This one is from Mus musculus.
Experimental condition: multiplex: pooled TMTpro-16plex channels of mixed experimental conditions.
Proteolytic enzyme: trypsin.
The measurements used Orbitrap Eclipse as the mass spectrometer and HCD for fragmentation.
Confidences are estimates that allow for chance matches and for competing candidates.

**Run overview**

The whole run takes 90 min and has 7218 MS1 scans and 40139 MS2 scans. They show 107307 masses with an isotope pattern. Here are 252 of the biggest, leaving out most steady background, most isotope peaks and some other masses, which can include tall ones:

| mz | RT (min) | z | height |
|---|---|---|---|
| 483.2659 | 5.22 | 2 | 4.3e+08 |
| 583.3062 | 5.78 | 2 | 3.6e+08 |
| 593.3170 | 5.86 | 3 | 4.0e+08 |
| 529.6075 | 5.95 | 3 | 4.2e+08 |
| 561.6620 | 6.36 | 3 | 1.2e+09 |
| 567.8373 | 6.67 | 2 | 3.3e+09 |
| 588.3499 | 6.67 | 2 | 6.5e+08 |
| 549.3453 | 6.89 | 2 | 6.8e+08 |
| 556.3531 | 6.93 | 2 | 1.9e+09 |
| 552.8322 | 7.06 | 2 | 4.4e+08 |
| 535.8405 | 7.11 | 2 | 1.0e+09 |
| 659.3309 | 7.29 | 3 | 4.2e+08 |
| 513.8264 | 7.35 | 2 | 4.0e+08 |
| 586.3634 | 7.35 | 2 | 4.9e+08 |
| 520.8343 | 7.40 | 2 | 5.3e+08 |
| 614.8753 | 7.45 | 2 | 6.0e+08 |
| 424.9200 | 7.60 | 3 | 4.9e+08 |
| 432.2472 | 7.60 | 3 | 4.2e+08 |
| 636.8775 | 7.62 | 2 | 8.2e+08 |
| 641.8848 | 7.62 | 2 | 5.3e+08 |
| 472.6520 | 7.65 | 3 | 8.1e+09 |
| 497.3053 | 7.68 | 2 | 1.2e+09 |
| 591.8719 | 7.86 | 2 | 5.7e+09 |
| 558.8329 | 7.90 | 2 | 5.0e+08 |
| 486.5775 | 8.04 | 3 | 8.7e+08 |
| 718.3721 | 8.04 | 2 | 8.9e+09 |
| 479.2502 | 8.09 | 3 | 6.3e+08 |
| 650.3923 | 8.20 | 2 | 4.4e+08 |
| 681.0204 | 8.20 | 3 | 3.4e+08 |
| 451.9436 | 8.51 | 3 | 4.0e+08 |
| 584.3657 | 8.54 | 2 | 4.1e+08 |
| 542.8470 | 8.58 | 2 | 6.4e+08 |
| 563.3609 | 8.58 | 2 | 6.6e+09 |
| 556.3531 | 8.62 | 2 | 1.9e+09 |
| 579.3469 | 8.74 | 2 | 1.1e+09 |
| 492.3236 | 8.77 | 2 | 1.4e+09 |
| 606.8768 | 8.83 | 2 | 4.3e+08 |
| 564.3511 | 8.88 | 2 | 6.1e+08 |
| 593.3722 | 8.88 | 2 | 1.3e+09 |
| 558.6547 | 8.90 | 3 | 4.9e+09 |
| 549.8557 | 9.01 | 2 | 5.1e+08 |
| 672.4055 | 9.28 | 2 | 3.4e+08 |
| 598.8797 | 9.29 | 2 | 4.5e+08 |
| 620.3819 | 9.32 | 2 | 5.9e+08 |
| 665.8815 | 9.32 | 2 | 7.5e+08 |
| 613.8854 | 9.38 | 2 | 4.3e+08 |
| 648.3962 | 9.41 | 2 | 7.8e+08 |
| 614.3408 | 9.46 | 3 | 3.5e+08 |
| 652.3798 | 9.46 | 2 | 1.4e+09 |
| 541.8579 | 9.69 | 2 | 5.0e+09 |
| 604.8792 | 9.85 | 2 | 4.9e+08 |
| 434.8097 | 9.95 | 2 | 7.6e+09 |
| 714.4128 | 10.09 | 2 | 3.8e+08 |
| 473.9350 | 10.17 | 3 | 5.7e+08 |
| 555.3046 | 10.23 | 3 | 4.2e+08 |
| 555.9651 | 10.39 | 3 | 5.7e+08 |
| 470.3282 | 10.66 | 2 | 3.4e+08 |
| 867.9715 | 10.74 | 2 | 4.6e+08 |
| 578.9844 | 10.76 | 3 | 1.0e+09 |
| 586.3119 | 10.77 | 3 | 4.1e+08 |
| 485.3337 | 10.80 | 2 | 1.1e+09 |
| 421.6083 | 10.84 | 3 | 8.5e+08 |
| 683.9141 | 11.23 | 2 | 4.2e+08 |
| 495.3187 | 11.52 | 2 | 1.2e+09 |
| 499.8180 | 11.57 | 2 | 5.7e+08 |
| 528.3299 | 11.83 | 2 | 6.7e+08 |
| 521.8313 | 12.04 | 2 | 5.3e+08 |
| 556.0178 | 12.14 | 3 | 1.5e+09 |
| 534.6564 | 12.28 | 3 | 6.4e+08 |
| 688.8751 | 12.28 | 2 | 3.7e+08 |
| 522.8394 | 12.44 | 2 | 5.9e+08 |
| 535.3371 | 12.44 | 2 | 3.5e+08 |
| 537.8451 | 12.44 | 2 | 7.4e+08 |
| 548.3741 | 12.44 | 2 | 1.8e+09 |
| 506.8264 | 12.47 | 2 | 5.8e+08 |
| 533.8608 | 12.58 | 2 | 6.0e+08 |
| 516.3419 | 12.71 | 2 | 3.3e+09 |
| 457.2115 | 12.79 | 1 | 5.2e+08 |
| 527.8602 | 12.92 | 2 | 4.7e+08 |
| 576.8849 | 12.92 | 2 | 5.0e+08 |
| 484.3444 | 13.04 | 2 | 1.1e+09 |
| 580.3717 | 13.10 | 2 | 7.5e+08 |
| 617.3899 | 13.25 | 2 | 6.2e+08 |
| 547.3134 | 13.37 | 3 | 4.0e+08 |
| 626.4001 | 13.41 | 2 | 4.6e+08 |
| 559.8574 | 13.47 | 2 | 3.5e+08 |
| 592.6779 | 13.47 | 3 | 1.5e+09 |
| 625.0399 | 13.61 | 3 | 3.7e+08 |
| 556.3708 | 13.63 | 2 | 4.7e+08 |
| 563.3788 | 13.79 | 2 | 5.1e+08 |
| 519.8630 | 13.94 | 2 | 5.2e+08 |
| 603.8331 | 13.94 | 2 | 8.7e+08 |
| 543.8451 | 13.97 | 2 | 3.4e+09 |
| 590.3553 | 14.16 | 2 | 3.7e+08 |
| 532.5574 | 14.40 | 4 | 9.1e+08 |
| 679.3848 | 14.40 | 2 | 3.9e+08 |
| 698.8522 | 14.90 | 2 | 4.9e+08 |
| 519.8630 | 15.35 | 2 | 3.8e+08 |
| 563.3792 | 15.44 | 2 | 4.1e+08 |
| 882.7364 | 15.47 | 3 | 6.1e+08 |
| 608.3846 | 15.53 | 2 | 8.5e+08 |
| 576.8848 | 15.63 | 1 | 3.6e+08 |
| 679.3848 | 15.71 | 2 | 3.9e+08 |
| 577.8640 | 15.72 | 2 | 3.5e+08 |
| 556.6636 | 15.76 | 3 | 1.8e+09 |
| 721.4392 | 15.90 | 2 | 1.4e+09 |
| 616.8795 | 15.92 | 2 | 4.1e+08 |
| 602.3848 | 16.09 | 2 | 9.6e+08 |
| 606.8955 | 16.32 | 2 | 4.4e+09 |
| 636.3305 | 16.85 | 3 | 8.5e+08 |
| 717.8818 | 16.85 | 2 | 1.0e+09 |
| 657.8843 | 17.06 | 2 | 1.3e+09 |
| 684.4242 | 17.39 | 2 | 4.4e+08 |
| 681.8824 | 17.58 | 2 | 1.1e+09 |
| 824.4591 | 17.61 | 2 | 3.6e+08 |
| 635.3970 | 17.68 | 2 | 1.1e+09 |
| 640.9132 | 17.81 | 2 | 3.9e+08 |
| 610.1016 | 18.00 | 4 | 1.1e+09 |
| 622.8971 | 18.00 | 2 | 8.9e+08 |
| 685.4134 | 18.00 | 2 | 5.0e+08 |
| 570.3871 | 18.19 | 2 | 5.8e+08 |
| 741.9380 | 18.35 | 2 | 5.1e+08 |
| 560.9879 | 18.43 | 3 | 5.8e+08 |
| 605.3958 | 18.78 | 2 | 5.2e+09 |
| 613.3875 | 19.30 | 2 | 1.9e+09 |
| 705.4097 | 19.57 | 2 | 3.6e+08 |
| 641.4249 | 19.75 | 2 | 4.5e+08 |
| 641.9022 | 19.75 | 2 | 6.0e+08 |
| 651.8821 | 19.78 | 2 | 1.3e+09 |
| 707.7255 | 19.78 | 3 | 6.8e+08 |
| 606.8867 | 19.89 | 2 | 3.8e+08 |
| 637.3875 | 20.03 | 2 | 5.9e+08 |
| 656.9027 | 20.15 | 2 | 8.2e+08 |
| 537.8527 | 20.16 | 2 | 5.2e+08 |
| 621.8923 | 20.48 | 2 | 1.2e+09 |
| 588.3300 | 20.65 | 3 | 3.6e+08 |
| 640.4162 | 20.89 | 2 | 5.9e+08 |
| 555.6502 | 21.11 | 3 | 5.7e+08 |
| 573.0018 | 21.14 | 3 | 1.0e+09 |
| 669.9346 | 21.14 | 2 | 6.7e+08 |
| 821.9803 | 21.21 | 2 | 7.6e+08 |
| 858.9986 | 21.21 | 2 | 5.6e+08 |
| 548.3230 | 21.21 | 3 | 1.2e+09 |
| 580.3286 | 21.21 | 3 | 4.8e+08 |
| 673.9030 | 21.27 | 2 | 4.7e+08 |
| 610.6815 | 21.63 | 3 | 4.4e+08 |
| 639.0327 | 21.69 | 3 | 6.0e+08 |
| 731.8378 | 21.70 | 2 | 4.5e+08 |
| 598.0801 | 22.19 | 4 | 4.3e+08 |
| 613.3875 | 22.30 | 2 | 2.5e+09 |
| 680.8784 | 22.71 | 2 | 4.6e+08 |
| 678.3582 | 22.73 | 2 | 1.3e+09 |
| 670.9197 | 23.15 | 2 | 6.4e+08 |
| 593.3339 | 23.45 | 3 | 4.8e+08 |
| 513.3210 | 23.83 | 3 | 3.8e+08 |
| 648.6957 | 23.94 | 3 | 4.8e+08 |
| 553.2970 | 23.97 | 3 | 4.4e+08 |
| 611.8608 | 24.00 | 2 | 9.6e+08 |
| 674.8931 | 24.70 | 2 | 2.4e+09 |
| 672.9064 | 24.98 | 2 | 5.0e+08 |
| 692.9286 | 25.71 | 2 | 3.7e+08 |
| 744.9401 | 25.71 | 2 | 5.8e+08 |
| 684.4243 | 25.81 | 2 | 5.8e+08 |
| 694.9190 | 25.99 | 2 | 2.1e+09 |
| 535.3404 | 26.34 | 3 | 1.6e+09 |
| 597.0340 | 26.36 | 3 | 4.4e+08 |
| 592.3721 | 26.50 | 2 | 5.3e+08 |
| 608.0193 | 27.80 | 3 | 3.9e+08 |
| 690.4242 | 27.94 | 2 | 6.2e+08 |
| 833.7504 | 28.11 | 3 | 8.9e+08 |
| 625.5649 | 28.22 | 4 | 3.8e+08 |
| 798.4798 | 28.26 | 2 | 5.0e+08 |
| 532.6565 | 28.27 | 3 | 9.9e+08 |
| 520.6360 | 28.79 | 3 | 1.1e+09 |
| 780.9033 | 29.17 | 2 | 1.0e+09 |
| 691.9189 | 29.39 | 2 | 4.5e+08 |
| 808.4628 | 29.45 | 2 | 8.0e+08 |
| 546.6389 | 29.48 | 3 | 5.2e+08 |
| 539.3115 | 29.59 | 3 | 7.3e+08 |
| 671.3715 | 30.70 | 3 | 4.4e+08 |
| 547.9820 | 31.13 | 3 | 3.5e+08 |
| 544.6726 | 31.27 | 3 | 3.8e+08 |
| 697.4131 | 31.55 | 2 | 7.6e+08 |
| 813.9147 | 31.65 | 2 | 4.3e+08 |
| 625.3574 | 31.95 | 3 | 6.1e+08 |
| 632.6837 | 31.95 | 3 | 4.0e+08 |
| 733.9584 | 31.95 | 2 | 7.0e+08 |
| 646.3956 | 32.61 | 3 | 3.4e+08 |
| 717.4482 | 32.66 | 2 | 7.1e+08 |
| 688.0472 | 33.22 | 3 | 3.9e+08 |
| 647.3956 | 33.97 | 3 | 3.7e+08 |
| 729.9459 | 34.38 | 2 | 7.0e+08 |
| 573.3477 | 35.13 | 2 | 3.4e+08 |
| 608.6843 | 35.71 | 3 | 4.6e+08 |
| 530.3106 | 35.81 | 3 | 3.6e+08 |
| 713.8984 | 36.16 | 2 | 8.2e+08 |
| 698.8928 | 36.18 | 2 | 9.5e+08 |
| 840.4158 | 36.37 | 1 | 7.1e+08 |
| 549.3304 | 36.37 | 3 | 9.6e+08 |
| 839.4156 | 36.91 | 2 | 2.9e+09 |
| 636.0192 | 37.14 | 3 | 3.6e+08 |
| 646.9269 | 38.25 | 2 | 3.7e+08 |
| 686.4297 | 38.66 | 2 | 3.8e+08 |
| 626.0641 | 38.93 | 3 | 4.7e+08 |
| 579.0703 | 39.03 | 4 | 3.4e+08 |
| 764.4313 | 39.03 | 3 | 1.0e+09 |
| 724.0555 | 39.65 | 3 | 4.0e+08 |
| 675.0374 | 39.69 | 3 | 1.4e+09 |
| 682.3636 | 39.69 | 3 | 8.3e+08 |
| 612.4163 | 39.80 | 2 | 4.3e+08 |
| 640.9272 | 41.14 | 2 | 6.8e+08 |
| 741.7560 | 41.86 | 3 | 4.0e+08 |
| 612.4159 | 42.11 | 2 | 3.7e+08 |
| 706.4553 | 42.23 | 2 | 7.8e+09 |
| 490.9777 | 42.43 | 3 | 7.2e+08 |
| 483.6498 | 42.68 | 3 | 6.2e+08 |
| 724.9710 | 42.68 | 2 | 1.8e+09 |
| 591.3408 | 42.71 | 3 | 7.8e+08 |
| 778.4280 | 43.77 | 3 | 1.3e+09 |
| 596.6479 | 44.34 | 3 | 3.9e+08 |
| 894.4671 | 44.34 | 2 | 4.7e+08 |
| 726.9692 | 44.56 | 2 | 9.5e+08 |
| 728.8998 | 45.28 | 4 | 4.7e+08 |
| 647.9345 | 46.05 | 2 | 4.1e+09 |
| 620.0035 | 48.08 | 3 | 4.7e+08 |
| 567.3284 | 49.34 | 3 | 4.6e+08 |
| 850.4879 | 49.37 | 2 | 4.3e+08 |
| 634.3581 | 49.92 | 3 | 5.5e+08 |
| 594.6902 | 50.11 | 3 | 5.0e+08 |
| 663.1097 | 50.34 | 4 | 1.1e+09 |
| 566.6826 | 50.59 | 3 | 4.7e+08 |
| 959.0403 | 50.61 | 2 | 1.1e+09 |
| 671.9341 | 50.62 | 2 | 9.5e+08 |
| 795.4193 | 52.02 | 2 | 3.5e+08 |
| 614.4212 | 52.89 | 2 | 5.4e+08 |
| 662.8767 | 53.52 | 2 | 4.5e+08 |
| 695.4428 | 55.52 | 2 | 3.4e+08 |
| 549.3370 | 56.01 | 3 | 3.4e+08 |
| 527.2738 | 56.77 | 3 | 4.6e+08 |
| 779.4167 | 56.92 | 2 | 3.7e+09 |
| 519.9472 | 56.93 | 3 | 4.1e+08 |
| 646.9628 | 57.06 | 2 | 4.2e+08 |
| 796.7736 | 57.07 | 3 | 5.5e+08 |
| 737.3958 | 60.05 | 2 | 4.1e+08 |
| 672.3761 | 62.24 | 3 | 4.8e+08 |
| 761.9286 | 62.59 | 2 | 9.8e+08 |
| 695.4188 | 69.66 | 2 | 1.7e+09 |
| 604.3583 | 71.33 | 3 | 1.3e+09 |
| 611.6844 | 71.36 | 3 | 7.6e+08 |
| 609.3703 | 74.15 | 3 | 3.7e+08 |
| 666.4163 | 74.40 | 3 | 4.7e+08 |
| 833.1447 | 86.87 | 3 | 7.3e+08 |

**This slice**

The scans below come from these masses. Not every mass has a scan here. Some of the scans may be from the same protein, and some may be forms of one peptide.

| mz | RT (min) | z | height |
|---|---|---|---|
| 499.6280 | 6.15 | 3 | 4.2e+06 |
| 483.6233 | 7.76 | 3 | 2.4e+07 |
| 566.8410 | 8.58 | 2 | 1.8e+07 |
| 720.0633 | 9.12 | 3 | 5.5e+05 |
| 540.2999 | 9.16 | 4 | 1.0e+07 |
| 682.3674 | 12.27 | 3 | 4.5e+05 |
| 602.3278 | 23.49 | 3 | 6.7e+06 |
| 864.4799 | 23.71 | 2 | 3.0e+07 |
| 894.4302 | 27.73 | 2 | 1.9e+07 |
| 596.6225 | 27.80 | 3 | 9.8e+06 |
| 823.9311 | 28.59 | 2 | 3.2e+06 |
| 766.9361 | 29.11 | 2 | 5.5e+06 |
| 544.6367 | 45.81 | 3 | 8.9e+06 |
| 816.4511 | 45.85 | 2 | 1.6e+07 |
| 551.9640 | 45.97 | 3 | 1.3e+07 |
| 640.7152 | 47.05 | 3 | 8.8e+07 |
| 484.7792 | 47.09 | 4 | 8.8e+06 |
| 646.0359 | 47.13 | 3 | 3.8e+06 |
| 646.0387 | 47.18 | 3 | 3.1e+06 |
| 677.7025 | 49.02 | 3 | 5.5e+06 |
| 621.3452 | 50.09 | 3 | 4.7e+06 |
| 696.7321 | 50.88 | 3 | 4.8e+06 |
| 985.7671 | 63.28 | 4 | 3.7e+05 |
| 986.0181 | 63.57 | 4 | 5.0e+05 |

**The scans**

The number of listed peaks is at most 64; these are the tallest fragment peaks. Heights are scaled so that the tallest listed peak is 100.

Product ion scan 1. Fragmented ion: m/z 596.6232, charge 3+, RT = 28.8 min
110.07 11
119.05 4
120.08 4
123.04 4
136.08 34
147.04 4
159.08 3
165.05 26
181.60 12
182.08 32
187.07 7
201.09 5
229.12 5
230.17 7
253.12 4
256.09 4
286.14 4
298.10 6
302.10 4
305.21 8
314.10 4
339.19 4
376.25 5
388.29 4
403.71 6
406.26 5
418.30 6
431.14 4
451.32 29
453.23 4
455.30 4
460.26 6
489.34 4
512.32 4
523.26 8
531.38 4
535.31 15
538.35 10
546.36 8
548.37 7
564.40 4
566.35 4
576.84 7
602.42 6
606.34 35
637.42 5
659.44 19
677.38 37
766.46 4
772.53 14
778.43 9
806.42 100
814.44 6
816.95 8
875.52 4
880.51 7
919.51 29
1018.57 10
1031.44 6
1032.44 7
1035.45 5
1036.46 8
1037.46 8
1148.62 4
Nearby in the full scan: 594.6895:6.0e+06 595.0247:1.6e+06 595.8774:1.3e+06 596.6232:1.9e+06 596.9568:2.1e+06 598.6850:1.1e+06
Sequence: (tmtpro)-TEAAEIVEGEDSAY [near certain, 99%]
From: Filamin-C (Flnc, Q8VHX6)
Ions assigned: 182.08 = y(1), 253.12 = y(2), 406.26 = b(1), 535.31 = b(2), 606.34 = b(3), 677.38 = b(4), 806.42 = b(5), 919.51 = b(6), 1018.57 = b(7), 778.43 = a(5), 159.08 = int SA, 187.07 = int EG, 201.09 = int EA, 229.12 = int VE, 286.14 = int VEG, 302.10 = int GED, 431.14 = int EGED, 136.08 = Y immonium, 305.21 = intact tag

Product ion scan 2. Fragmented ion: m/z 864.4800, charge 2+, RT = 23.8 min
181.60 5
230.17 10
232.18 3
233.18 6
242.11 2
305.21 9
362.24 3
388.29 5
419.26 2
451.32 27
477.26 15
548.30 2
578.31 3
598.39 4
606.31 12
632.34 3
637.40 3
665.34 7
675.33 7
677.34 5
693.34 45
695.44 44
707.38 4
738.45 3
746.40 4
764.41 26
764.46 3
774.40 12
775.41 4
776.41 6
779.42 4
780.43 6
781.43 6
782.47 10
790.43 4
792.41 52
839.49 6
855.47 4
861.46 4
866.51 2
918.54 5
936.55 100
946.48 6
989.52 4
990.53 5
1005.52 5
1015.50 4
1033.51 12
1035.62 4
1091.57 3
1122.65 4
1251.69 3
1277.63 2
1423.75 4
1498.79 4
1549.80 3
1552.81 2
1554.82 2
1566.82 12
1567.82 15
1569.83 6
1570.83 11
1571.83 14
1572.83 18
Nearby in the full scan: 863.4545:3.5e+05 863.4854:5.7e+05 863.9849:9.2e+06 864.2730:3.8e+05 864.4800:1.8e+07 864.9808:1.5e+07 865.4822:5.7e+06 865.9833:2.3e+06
Sequence: (tmtpro)-GDESVPGSPFK(tmtpro) [near certain, 99%]
From: Filamin-C (Flnc, Q8VHX6)
Ions assigned: 451.32 = y(1), 598.39 = y(2), 695.44 = y(3), 782.47 = y(4), 839.49 = y(5), 936.55 = y(6), 1035.62 = y(7), 1122.65 = y(8), 1251.69 = y(9), 362.24 = b(1), 477.26 = b(2), 606.31 = b(3), 693.34 = b(4), 792.41 = b(5), 946.48 = b(7), 1033.51 = b(8), 1277.63 = b(10), 764.46 = y(4)-H2O, 918.54 = y(6)-H2O, 675.33 = b(4)-H2O, 774.40 = b(5)-H2O, 1015.50 = b(8)-H2O, 578.31 = a(3), 665.34 = a(4), 764.41 = a(5), 1005.52 = a(8), 855.47 = parent-H2O^2, 242.11 = int PGS, 305.21 = intact tag

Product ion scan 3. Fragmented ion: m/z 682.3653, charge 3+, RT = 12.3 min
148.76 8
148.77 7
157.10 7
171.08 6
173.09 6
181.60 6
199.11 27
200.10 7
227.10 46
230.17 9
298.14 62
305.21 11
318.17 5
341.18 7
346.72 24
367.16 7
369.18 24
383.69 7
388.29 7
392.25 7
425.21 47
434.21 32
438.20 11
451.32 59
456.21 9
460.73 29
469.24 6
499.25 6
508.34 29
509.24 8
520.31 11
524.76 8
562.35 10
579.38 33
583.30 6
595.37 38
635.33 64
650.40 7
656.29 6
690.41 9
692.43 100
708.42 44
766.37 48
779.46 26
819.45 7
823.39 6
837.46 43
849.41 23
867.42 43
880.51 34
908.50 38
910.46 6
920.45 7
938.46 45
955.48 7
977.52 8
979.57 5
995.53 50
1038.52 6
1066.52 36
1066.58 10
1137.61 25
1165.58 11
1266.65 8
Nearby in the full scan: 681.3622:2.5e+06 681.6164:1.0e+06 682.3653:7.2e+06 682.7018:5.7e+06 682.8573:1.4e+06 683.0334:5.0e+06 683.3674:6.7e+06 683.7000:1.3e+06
Sequence: (tmtpro)-SQDMTAQVTSPSGK(tmtpro) [near certain, 99%]
From: Filamin-C (Flnc, Q8VHX6)
Ions assigned: 451.32 = y(1), 508.34 = y(2), 595.37 = y(3), 692.43 = y(4), 346.72 = y(4)^2, 779.46 = y(5), 880.51 = y(6), 979.57 = y(7), 392.25 = b(1), 520.31 = b(2), 635.33 = b(3), 766.37 = b(4), 867.42 = b(5), 938.46 = b(6), 1066.52 = b(7), 1165.58 = b(8), 849.41 = b(5)-H2O, 920.45 = b(6)-H2O, 910.46 = a(6), 1038.52 = a(7), 173.09 = int TA, 200.10 = int AQ, 305.21 = intact tag

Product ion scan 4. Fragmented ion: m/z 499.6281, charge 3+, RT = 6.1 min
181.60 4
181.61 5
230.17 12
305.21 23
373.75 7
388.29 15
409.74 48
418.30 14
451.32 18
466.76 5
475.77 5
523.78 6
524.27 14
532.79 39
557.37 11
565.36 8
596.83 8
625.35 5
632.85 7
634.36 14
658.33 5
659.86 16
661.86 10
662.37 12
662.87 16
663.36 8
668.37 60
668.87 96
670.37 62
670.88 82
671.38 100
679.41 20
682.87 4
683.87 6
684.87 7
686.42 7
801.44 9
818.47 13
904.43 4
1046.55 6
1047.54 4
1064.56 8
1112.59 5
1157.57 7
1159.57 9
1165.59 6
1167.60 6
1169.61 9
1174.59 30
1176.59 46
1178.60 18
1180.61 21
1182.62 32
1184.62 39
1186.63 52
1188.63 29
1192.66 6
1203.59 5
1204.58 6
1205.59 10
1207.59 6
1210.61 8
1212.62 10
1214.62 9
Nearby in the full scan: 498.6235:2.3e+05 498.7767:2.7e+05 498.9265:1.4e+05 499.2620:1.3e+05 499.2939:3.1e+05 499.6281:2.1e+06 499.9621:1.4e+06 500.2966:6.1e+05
Sequence: (tmtpro)-LREDNNK(tmtpro) [very likely, 90%]
From: Centrosomal protein of 170 kDa (Cep170, Q6A065)
Ions assigned: 451.32 = y(1), 565.36 = y(2), 679.41 = y(3), 418.30 = b(1), 818.47 = b(4), 409.74 = b(4)^2, 466.76 = b(5)^2, 1046.55 = b(6), 523.78 = b(6)^2, 557.37 = b(2)-NH3, 686.42 = b(3)-NH3, 801.44 = b(4)-NH3, 305.21 = intact tag

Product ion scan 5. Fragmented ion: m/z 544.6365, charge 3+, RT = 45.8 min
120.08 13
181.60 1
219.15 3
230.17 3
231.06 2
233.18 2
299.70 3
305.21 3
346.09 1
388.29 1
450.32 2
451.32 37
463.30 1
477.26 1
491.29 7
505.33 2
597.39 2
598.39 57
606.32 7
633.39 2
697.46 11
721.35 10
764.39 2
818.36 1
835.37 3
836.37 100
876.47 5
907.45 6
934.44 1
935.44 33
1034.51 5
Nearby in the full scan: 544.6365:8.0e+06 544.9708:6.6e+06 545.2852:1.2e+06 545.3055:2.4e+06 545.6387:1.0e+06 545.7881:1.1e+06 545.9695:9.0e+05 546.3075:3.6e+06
Sequence: (tmtpro)-WDDDVVFK(tmtpro) [near certain, 99%]
From: Spliceosome-associated protein CWC15 homolog (Cwc15, Q9JHS9)
Ions assigned: 451.32 = y(1), 598.39 = y(2), 299.70 = y(2)^2, 697.46 = y(3), 491.29 = b(1), 606.32 = b(2), 721.35 = b(3), 836.37 = b(4), 935.44 = b(5), 1034.51 = b(6), 818.36 = b(4)-H2O, 463.30 = a(1), 907.45 = a(5), 231.06 = int DD, 346.09 = int DDD, 120.08 = F immonium, 305.21 = intact tag

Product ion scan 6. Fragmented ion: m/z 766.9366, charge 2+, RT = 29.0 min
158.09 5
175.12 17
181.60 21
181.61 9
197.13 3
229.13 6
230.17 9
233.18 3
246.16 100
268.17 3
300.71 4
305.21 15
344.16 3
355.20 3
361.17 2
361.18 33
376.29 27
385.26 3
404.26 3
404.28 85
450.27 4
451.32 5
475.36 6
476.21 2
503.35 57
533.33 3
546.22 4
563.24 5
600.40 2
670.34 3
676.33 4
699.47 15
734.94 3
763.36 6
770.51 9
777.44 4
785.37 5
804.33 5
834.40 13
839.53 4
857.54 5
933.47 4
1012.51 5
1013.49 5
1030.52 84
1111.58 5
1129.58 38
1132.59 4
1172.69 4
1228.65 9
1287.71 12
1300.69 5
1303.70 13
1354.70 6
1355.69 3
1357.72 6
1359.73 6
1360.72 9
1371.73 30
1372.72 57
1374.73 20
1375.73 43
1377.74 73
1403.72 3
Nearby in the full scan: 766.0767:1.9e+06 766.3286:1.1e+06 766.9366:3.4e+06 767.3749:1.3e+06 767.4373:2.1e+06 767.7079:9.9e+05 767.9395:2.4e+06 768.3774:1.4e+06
Sequence: (tmtpro)-VVPVASLSDDAR [near certain, 99%]
From: Filamin-C (Flnc, Q8VHX6)
Ions assigned: 175.12 = y(1), 246.16 = y(2), 361.18 = y(3), 476.21 = y(4), 563.24 = y(5), 676.33 = y(6), 763.36 = y(7), 834.40 = y(8), 933.47 = y(9), 1030.52 = y(10), 1129.58 = y(11), 404.28 = b(1), 503.35 = b(2), 600.40 = b(3), 699.47 = b(4), 770.51 = b(5), 857.54 = b(6), 1172.69 = b(9), 1287.71 = b(10), 158.09 = y(1)-NH3, 229.13 = y(2)-NH3, 344.16 = y(3)-NH3, 546.22 = y(5)-NH3, 1012.51 = y(10)-H2O, 1013.49 = y(10)-NH3, 1111.58 = y(11)-H2O, 839.53 = b(6)-H2O, 376.29 = a(1), 475.36 = a(2), 197.13 = int VP, 268.17 = int PVA, 355.20 = int PVAS, 305.21 = intact tag

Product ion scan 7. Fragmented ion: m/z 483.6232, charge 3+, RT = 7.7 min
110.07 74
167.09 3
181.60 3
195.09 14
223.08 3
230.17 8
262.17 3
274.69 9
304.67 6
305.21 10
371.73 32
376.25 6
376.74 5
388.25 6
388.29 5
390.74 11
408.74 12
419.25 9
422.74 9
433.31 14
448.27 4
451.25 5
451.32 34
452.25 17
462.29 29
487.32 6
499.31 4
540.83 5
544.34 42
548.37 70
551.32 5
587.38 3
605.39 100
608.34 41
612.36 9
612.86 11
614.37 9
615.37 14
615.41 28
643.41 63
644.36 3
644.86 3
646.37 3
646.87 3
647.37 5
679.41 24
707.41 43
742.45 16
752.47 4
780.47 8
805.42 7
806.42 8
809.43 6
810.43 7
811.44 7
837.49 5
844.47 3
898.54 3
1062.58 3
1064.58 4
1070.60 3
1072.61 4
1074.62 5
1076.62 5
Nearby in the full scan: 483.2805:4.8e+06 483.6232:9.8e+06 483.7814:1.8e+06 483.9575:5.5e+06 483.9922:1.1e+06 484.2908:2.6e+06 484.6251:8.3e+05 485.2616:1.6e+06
Sequence: (tmtpro)-M(ox)VGVHGPK(tmtpro) [near certain, 99%]
From: Filamin-C (Flnc, Q8VHX6)
Ions assigned: 451.32 = y(1), 548.37 = y(2), 274.69 = y(2)^2, 605.39 = y(3), 742.45 = y(4), 371.73 = y(4)^2, 898.54 = y(6), 499.31 = y(7)^2, 452.25 = b(1), 551.32 = b(2), 608.34 = b(3), 707.41 = b(4), 844.47 = b(5), 422.74 = b(5)^2, 451.25 = b(6)^2, 433.31 = y(1)-H2O, 587.38 = y(3)-H2O, 487.32 = b(2)-CH4SO, 544.34 = b(3)-CH4SO, 643.41 = b(4)-CH4SO, 780.47 = b(5)-CH4SO, 837.49 = b(6)-CH4SO, 679.41 = a(4), 462.29 = parent-CH4SO^3, 167.09 = int HG-CO, 195.09 = int HG, 110.07 = H immonium, 305.21 = intact tag

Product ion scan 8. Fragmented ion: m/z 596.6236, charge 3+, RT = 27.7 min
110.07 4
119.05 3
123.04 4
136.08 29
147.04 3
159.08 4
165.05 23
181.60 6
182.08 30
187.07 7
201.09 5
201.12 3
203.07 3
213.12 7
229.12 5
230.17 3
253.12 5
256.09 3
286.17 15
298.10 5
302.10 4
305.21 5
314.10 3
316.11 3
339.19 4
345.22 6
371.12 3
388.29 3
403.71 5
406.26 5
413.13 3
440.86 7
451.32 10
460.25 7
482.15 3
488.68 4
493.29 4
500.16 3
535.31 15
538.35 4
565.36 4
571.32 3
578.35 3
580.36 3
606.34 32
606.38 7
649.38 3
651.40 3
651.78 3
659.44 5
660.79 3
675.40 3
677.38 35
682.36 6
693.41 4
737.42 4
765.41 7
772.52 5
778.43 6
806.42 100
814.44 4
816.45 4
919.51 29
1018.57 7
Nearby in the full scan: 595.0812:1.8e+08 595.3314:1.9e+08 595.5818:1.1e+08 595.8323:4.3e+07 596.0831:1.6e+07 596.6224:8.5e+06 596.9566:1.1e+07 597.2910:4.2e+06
Same precursor as scan 1. Shared peaks include scan 1's b(2), b(3), b(4), b(5), b(6), b(7), y(1) and y(2).
Sequence: (tmtpro)-TEAAEIVEGEDSAY [near certain, 99%]
From: Filamin-C (Flnc, Q8VHX6)
Ions assigned: 182.08 = y(1), 253.12 = y(2), 406.26 = b(1), 535.31 = b(2), 606.34 = b(3), 677.38 = b(4), 806.42 = b(5), 919.51 = b(6), 1018.57 = b(7), 578.35 = a(3), 649.38 = a(4), 778.43 = a(5), 159.08 = int SA, 187.07 = int EG, 201.09 = int EA, 201.12 = int VE-CO, 203.07 = int DS, 229.12 = int VE, 298.10 = int EGE-H2O, 302.10 = int GED, 316.11 = int EGE, 136.08 = Y immonium, 305.21 = intact tag

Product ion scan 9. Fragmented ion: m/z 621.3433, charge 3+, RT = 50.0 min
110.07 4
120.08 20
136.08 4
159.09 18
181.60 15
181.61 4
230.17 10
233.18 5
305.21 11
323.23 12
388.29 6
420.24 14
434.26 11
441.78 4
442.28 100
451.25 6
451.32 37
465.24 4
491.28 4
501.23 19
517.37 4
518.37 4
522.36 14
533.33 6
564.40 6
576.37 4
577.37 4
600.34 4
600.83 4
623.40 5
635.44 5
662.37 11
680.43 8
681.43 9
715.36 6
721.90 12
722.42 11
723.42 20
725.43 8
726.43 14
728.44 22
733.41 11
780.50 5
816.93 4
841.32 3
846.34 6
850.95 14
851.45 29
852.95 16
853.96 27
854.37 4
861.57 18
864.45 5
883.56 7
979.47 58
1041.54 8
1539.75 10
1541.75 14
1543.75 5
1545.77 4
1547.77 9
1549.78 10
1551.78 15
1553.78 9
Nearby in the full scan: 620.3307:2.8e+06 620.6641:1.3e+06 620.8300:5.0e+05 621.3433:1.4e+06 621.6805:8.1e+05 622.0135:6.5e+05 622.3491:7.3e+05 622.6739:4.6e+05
Sequence: no peptide assigned

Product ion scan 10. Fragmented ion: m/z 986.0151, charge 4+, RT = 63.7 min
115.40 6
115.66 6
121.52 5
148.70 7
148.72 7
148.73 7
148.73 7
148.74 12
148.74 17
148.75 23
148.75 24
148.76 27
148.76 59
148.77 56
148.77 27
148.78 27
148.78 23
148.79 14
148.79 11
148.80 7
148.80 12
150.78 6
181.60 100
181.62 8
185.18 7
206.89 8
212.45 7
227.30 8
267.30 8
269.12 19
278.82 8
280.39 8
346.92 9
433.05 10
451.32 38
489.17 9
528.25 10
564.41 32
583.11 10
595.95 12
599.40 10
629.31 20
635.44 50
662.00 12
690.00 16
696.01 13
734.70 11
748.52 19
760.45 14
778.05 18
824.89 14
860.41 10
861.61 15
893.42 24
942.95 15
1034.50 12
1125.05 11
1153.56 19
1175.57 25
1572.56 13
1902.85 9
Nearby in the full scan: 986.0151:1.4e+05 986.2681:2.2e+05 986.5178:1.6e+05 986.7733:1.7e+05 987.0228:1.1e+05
Sequence: (tmtpro)-VQLDC(cam)REC(cam)PEGHVVTYTPMAPGN(deam)YLIAIK(tmtpro) [toss-up, 45%]; else (tmtpro)-VQLDC(cam)REC(cam)PEGHVVTYTPMAPGNYLIAIK(tmtpro) at M+1 [toss-up, 45%]
The extra dalton could be deamidation or an isotope peak.
From: Filamin-C (Flnc, Q8VHX6)
Ions assigned for the first candidate: 451.32 = y(1), 564.41 = y(2), 635.44 = y(3), 748.52 = y(4), 861.61 = y(5), 760.45 = b(4), 824.89 = b(11)^2, 893.42 = b(12)^2, 595.95 = b(12)^3, 942.95 = b(13)^2, 662.00 = b(14)^3, 1034.50 = b(15)-NH3^2

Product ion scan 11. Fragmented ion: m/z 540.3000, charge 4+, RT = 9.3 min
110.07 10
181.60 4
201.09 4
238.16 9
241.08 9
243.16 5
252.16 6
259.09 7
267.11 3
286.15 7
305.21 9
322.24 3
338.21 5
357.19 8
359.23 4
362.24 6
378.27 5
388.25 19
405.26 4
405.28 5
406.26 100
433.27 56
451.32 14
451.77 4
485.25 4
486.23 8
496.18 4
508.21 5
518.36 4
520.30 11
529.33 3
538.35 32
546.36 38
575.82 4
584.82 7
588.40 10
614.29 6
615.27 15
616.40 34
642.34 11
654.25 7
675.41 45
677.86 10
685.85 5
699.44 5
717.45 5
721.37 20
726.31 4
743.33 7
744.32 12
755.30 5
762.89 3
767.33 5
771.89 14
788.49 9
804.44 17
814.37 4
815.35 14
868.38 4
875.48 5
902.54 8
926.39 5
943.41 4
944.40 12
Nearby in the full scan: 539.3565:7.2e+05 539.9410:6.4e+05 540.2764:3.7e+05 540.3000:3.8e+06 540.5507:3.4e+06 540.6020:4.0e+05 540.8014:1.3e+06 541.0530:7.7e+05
Sequence: (tmtpro)-TPLTSADEHNIHSK(tmtpro) [near certain, 99%]
From: Centrosomal protein of 170 kDa (Cep170, Q6A065)
Ions assigned: 451.32 = y(1), 538.35 = y(2), 675.41 = y(3), 338.21 = y(3)^2, 788.49 = y(4), 902.54 = y(5), 451.77 = y(5)^2, 520.30 = y(6)^2, 584.82 = y(7)^2, 642.34 = y(8)^2, 677.86 = y(9)^2, 721.37 = y(10)^2, 771.89 = y(11)^2, 406.26 = b(1), 616.40 = b(3), 717.45 = b(4), 685.85 = b(10)^2, 575.82 = y(7)-H2O^2, 762.89 = y(11)-H2O^2, 699.44 = b(4)-H2O, 378.27 = a(1), 588.40 = a(3), 267.11 = int EH, 496.18 = int DEHN, 110.07 = H immonium, 305.21 = intact tag

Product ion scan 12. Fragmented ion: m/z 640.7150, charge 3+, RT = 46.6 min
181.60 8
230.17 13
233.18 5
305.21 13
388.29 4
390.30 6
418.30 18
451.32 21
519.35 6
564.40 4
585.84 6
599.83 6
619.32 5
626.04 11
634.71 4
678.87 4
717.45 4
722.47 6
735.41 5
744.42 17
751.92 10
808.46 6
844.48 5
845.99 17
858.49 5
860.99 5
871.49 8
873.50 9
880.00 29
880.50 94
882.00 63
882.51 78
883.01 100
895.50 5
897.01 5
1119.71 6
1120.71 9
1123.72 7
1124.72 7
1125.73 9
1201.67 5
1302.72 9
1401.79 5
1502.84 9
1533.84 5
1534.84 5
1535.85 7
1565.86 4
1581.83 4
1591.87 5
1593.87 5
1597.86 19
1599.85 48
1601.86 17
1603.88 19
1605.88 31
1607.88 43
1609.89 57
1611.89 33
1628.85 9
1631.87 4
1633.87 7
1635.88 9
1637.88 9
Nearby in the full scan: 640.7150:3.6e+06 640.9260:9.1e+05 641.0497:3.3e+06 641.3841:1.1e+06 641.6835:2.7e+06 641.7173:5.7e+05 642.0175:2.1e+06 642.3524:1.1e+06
Sequence: (tmtpro)-LTVTSLQETGLK(tmtpro) and a sodium ion in place of a proton (+21.982 Da), position not fixed by the fragments [toss-up, 40%]
From: Filamin-C (Flnc, Q8VHX6), if the peptide is right
Ions assigned: 451.32 = y(1), 564.40 = y(2), 722.47 = y(4), 873.50 = y(5), 1201.67 = y(8), 1302.72 = y(9), 1401.79 = y(10), 1502.84 = y(11), 751.92 = y(11)^2, 418.30 = b(1), 519.35 = b(2), 390.30 = a(1), 634.71 = parent-H2O^3, 305.21 = intact tag

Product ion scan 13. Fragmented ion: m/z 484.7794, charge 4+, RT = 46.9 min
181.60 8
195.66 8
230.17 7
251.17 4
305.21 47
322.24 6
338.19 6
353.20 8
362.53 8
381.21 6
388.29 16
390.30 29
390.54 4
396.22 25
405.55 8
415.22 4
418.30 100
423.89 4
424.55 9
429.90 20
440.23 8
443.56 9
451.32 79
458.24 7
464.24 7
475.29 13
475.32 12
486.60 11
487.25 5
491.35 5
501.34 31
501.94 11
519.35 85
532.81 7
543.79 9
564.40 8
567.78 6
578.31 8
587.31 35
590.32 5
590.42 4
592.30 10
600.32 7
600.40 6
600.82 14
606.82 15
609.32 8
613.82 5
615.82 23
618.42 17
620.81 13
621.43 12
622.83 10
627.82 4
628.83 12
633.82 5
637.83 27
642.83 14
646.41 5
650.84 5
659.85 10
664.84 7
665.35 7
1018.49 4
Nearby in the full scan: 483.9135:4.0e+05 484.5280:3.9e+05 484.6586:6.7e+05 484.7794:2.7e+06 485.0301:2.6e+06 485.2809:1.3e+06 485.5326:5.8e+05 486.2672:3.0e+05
Sequence: (tmtpro)-LTVTSLQETGLK(tmtpro), carrying a calcium ion in place of two protons (+37.947 Da) at an undetermined site [very likely, 90%]
From: Filamin-C (Flnc, Q8VHX6)
Ions assigned: 451.32 = y(1), 564.40 = y(2), 621.43 = y(3), 609.32 = y(8)^2, 659.85 = y(9)^2, 418.30 = b(1), 519.35 = b(2), 618.42 = b(3), 600.32 = y(8)-H2O^2, 600.82 = y(8)-NH3^2, 650.84 = y(9)-H2O^2, 501.34 = b(2)-H2O, 600.40 = b(3)-H2O, 390.30 = a(1), 491.35 = a(2), 590.42 = a(3), 305.21 = intact tag

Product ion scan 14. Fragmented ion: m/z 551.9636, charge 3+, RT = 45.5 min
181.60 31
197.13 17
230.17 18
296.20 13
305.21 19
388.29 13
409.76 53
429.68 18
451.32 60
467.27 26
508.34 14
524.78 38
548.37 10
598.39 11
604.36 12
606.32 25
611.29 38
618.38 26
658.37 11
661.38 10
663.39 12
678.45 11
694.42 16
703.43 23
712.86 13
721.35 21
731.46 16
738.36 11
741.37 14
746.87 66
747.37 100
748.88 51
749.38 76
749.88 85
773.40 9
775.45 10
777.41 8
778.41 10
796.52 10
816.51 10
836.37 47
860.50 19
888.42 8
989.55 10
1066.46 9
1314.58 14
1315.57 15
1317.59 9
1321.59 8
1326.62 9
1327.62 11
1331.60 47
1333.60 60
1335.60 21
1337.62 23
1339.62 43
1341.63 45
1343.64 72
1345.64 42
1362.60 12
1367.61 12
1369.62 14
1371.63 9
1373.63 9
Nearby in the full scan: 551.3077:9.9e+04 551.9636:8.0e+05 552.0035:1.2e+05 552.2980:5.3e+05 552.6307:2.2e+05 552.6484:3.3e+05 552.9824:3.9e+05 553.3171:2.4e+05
Sequence: (tmtpro)-WDDDVVFK(tmtpro) + a sodium ion in place of a proton (+21.982 Da) (site open) [toss-up, 40%]
From: Spliceosome-associated protein CWC15 homolog (Cwc15, Q9JHS9), if the peptide is right
Ions assigned: 451.32 = y(1), 598.39 = y(2), 796.52 = y(4), 467.27 = y(5)^2, 524.78 = y(6)^2, 606.32 = b(2), 721.35 = b(3), 305.21 = intact tag

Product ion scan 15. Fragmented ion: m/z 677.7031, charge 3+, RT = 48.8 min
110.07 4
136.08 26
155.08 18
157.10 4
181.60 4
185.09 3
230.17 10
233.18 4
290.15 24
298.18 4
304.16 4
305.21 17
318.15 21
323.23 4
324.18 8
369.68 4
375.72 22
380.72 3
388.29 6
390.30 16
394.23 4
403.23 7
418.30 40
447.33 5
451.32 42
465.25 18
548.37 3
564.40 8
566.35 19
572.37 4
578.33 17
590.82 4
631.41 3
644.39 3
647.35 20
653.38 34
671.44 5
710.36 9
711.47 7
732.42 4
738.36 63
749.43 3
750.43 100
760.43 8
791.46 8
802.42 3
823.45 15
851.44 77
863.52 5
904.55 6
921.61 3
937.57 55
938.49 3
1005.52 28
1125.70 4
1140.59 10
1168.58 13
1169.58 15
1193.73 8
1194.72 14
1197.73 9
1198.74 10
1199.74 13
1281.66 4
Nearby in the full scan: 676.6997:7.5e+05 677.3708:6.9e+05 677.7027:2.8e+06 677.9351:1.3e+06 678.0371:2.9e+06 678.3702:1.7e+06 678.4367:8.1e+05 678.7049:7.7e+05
Sequence: (tmtpro)-C(cam)LC(cam)LPGYIPSDK(tmtpro) [near certain, 99%]
From: Latent-transforming growth factor beta-binding protein 1 (Ltbp1, Q8CG19)
Ions assigned: 451.32 = y(1), 566.35 = y(2), 653.38 = y(3), 750.43 = y(4), 375.72 = y(4)^2, 863.52 = y(5), 465.25 = b(1), 578.33 = b(2), 738.36 = b(3), 851.44 = b(4), 1005.52 = b(6), 1168.58 = b(7), 1281.66 = b(8), 732.42 = y(4)-H2O, 710.36 = a(3), 823.45 = a(4), 1140.59 = a(7), 155.08 = int PG, 157.10 = int PS-CO, 185.09 = int PS, 318.15 = int PGY, 136.08 = Y immonium, 305.21 = intact tag, 1169.58 = b(7) 13C

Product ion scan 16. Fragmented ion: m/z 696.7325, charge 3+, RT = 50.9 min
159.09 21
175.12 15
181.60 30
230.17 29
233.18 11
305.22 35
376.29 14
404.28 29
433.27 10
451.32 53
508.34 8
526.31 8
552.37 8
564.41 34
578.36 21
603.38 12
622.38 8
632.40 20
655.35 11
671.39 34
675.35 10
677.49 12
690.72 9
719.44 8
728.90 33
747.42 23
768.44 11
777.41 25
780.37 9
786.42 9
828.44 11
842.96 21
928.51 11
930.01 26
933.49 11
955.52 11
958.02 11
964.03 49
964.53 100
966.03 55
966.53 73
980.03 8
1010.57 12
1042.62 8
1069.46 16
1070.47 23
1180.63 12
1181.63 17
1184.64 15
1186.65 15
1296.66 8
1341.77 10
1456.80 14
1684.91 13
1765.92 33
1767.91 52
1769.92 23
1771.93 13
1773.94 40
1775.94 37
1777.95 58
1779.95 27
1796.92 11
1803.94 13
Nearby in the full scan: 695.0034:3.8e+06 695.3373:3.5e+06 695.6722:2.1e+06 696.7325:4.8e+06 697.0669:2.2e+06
Sequence: no peptide assigned

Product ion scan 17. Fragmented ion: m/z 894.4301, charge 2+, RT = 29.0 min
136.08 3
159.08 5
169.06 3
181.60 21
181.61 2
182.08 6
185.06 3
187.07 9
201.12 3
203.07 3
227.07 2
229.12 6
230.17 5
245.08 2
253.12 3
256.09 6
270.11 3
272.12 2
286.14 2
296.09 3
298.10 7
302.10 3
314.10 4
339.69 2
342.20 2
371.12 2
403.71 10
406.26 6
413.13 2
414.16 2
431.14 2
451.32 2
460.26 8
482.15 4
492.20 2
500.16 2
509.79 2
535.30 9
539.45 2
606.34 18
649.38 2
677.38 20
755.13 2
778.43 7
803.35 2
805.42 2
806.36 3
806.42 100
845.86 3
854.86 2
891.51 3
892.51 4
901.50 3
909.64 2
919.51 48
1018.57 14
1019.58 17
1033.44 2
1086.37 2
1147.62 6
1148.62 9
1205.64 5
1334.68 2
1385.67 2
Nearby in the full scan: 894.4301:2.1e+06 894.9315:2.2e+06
Same neutral mass as scan 1, in a different charge state and at about the same time. Shared peaks include that scan's b(2), b(3), b(4), b(5), b(6), b(7), y(1) and y(2).
Sequence: (tmtpro)-TEAAEIVEGEDSAY [near certain, 99%]
From: Filamin-C (Flnc, Q8VHX6)
Ions assigned: 182.08 = y(1), 253.12 = y(2), 406.26 = b(1), 535.30 = b(2), 606.34 = b(3), 677.38 = b(4), 806.42 = b(5), 919.51 = b(6), 1018.57 = b(7), 1147.62 = b(8), 901.50 = b(6)-H2O, 649.38 = a(4), 778.43 = a(5), 891.51 = a(6), 159.08 = int SA, 169.06 = int EG-H2O, 185.06 = int DS-H2O, 187.07 = int EG, 201.12 = int VE-CO, 203.07 = int DS, 227.07 = int ED-H2O, 229.12 = int VE, 245.08 = int ED, 272.12 = int EAA, 286.14 = int VEG, 302.10 = int GED, 342.20 = int EIV, 431.14 = int EGED, 136.08 = Y immonium, 1019.58 = b(7) 13C

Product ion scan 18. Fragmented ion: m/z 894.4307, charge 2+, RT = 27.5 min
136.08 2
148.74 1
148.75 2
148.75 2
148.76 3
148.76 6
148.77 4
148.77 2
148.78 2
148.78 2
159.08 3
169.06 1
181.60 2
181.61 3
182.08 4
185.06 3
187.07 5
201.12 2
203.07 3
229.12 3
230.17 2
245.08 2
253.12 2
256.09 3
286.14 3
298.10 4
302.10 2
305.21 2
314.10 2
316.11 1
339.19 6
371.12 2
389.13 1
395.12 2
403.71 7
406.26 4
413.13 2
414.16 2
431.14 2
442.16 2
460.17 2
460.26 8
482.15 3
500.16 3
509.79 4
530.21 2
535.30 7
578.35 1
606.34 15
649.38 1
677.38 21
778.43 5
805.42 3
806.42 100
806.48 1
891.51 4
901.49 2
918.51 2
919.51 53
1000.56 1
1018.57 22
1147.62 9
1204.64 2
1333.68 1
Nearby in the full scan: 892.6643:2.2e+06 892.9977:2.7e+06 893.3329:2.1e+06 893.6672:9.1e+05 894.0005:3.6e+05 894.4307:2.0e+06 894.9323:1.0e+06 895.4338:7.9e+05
Same neutral mass as scan 1, at another charge. The peaks in common include scan 1's b(2), b(3), b(4), b(5), b(6), b(7), y(1) and y(2).
Sequence: (tmtpro)-TEAAEIVEGEDSAY [near certain, 99%]
From: Filamin-C (Flnc, Q8VHX6)
Ions assigned: 182.08 = y(1), 253.12 = y(2), 406.26 = b(1), 535.30 = b(2), 606.34 = b(3), 677.38 = b(4), 806.42 = b(5), 919.51 = b(6), 1018.57 = b(7), 1147.62 = b(8), 1204.64 = b(9), 1333.68 = b(10), 901.49 = b(6)-H2O, 1000.56 = b(7)-H2O, 578.35 = a(3), 649.38 = a(4), 778.43 = a(5), 891.51 = a(6), 159.08 = int SA, 169.06 = int EG-H2O, 185.06 = int DS-H2O, 187.07 = int EG, 201.12 = int VE-CO, 203.07 = int DS, 229.12 = int VE, 245.08 = int ED, 286.14 = int VEG, 298.10 = int EGE-H2O, 302.10 = int GED, 316.11 = int EGE, 389.13 = int GEDS, 431.14 = int EGED, 136.08 = Y immonium, 305.21 = intact tag

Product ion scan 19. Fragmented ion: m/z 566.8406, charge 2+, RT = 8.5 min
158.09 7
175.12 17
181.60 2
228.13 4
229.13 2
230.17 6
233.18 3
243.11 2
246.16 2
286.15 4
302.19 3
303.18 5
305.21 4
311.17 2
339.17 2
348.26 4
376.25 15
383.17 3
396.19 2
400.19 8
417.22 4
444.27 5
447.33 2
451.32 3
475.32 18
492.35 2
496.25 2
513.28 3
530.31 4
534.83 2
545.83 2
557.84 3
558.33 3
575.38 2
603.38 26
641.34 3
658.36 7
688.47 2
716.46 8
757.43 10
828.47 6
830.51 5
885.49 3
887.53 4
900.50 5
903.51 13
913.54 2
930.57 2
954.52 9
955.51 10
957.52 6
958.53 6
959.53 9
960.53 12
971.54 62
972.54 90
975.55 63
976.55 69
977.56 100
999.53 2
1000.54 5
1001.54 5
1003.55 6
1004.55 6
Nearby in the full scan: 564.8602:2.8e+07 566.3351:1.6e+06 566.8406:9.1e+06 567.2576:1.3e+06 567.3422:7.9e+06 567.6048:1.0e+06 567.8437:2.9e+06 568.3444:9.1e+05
Sequence: (tmtpro)-AVQLNGAR [near certain, 99%]
From: Filamin-C (Flnc, Q8VHX6)
Ions assigned: 175.12 = y(1), 246.16 = y(2), 303.18 = y(3), 417.22 = y(4), 530.31 = y(5), 658.36 = y(6), 757.43 = y(7), 376.25 = b(1), 475.32 = b(2), 603.38 = b(3), 716.46 = b(4), 830.51 = b(5), 887.53 = b(6), 158.09 = y(1)-NH3, 229.13 = y(2)-NH3, 286.15 = y(3)-NH3, 400.19 = y(4)-NH3, 513.28 = y(5)-NH3, 641.34 = y(6)-NH3, 348.26 = a(1), 447.33 = a(2), 575.38 = a(3), 688.47 = a(4), 557.84 = parent-H2O^2, 558.33 = parent-NH3^2, 243.11 = int NGA, 305.21 = intact tag

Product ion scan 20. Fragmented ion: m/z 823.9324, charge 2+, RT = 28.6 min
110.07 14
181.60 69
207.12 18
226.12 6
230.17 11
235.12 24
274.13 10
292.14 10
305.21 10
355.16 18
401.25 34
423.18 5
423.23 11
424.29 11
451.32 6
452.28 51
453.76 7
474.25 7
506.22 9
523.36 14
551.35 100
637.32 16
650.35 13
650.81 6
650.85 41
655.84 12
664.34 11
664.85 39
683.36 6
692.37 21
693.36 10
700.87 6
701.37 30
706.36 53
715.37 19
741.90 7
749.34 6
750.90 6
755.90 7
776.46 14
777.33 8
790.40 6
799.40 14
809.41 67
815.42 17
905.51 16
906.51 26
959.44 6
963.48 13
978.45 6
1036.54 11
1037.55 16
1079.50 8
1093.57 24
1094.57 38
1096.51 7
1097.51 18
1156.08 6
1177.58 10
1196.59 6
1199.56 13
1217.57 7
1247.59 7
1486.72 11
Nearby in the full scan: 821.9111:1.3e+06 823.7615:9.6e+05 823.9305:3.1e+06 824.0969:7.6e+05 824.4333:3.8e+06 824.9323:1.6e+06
Sequence: (tmtpro)-FVPQEMGPHTVT [near certain, 99%]
From: Filamin-C (Flnc, Q8VHX6)
Ions assigned: 1096.51 = y(10), 452.28 = b(1), 551.35 = b(2), 776.46 = b(4), 905.51 = b(5), 1036.54 = b(6), 1093.57 = b(7), 664.34 = b(9)^2, 424.29 = a(1), 523.36 = a(2), 815.42 = parent-NH3^2, 292.14 = int GPH, 355.16 = int PQE, 423.18 = int MGPH, 110.07 = H immonium, 305.21 = intact tag

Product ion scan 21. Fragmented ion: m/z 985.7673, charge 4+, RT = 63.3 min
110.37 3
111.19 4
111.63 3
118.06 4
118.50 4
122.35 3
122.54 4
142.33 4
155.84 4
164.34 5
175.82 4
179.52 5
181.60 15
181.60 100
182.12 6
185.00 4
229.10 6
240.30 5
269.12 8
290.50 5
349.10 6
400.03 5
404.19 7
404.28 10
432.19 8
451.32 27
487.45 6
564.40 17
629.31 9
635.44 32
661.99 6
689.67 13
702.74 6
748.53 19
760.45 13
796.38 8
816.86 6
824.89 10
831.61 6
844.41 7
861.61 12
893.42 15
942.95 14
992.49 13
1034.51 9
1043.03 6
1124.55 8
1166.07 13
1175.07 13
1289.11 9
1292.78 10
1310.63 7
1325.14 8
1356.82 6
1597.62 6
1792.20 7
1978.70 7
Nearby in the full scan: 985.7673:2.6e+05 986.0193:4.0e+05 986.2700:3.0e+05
Sequence: (tmtpro)-VQLDC(cam)REC(cam)PEGHVVTYTPMAPGNYLIAIK(tmtpro) [near certain, 99%]
From: Filamin-C (Flnc, Q8VHX6)
Ions assigned: 451.32 = y(1), 564.40 = y(2), 635.44 = y(3), 748.53 = y(4), 861.61 = y(5), 1292.78 = y(9), 404.28 = b(1), 760.45 = b(4), 796.38 = b(10)^2, 824.89 = b(11)^2, 893.42 = b(12)^2, 942.95 = b(13)^2, 992.49 = b(14)^2, 661.99 = b(14)^3, 1124.55 = b(16)^2, 1175.07 = b(17)^2, 1289.11 = b(19)^2, 1034.51 = b(15)-NH3^2, 1166.07 = b(17)-H2O^2, 229.10 = int PM, 269.12 = int PGN, 432.19 = int PGNY

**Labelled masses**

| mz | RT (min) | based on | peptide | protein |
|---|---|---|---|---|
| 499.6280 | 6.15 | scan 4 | (tmtpro)-LREDNNK(tmtpro) | Cep170 |
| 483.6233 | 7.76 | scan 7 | (tmtpro)-M(ox)VGVHGPK(tmtpro) | Flnc |
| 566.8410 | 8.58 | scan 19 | (tmtpro)-AVQLNGAR | Flnc |
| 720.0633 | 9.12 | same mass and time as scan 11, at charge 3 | (tmtpro)-TPLTSADEHNIHSK(tmtpro) | Cep170 |
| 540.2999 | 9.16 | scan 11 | (tmtpro)-TPLTSADEHNIHSK(tmtpro) | Cep170 |
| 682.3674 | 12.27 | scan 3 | (tmtpro)-SQDMTAQVTSPSGK(tmtpro) | Flnc |
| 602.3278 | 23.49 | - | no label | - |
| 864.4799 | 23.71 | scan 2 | (tmtpro)-GDESVPGSPFK(tmtpro) | Flnc |
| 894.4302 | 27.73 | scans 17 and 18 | (tmtpro)-TEAAEIVEGEDSAY | Flnc |
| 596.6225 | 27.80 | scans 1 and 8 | (tmtpro)-TEAAEIVEGEDSAY | Flnc |
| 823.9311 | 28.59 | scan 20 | (tmtpro)-FVPQEMGPHTVT | Flnc |
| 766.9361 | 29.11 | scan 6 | (tmtpro)-VVPVASLSDDAR | Flnc |
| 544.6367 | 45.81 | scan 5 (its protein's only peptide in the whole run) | (tmtpro)-WDDDVVFK(tmtpro) | Cwc15 (rests on one peptide) |
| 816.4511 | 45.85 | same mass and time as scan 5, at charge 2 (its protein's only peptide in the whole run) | (tmtpro)-WDDDVVFK(tmtpro) | Cwc15 (rests on one peptide) |
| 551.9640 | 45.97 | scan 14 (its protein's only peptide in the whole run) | (tmtpro)-WDDDVVFK(tmtpro), carrying a sodium ion in place of a proton (+21.982 Da) at an undetermined site (only a guess) | Cwc15, if the peptide is right (rests on one peptide) |
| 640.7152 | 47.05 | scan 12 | (tmtpro)-LTVTSLQETGLK(tmtpro) + a sodium ion in place of a proton (+21.982 Da) (site open) (only a guess) | Flnc, if the peptide is right |
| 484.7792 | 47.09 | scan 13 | (tmtpro)-LTVTSLQETGLK(tmtpro), carrying a calcium ion in place of two protons (+37.947 Da) at an undetermined site | Flnc |
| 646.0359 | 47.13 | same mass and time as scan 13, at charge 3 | (tmtpro)-LTVTSLQETGLK(tmtpro) with a calcium ion in place of two protons (+37.947 Da) (unlocalised) | Flnc |
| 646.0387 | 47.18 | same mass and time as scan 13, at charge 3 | (tmtpro)-LTVTSLQETGLK(tmtpro) plus a calcium ion in place of two protons (+37.947 Da), site not determined | Flnc |
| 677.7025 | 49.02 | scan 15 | (tmtpro)-C(cam)LC(cam)LPGYIPSDK(tmtpro) | Ltbp1 |
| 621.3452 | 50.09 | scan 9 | no label | - |
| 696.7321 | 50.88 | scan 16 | no label | - |
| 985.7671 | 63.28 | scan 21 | (tmtpro)-VQLDC(cam)REC(cam)PEGHVVTYTPMAPGNYLIAIK(tmtpro) | Flnc |
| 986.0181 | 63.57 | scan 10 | (tmtpro)-VQLDC(cam)REC(cam)PEGHVVTYTPMAPGN(deam)YLIAIK(tmtpro) (uncertain) | Flnc |

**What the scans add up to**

- Scans 1, 2, 3, 6, 7, 8, 10, 13, 17, 18, 19, 20 and 21: 9 peptides of Filamin-C (Flnc, Q8VHX6). These scans cover residues 2248-2275, 2279-2290, 2399-2410, 2412-2423, 2431-2438, 2549-2577, 2670-2677 and 2712-2722 of its 2726 residues. Scan 12 may belong here too.
- Scans 4 and 11: 2 peptides of Centrosomal protein of 170 kDa (Cep170, Q6A065). These scans cover residues 899-905 and 1044-1057 of its 1588 residues.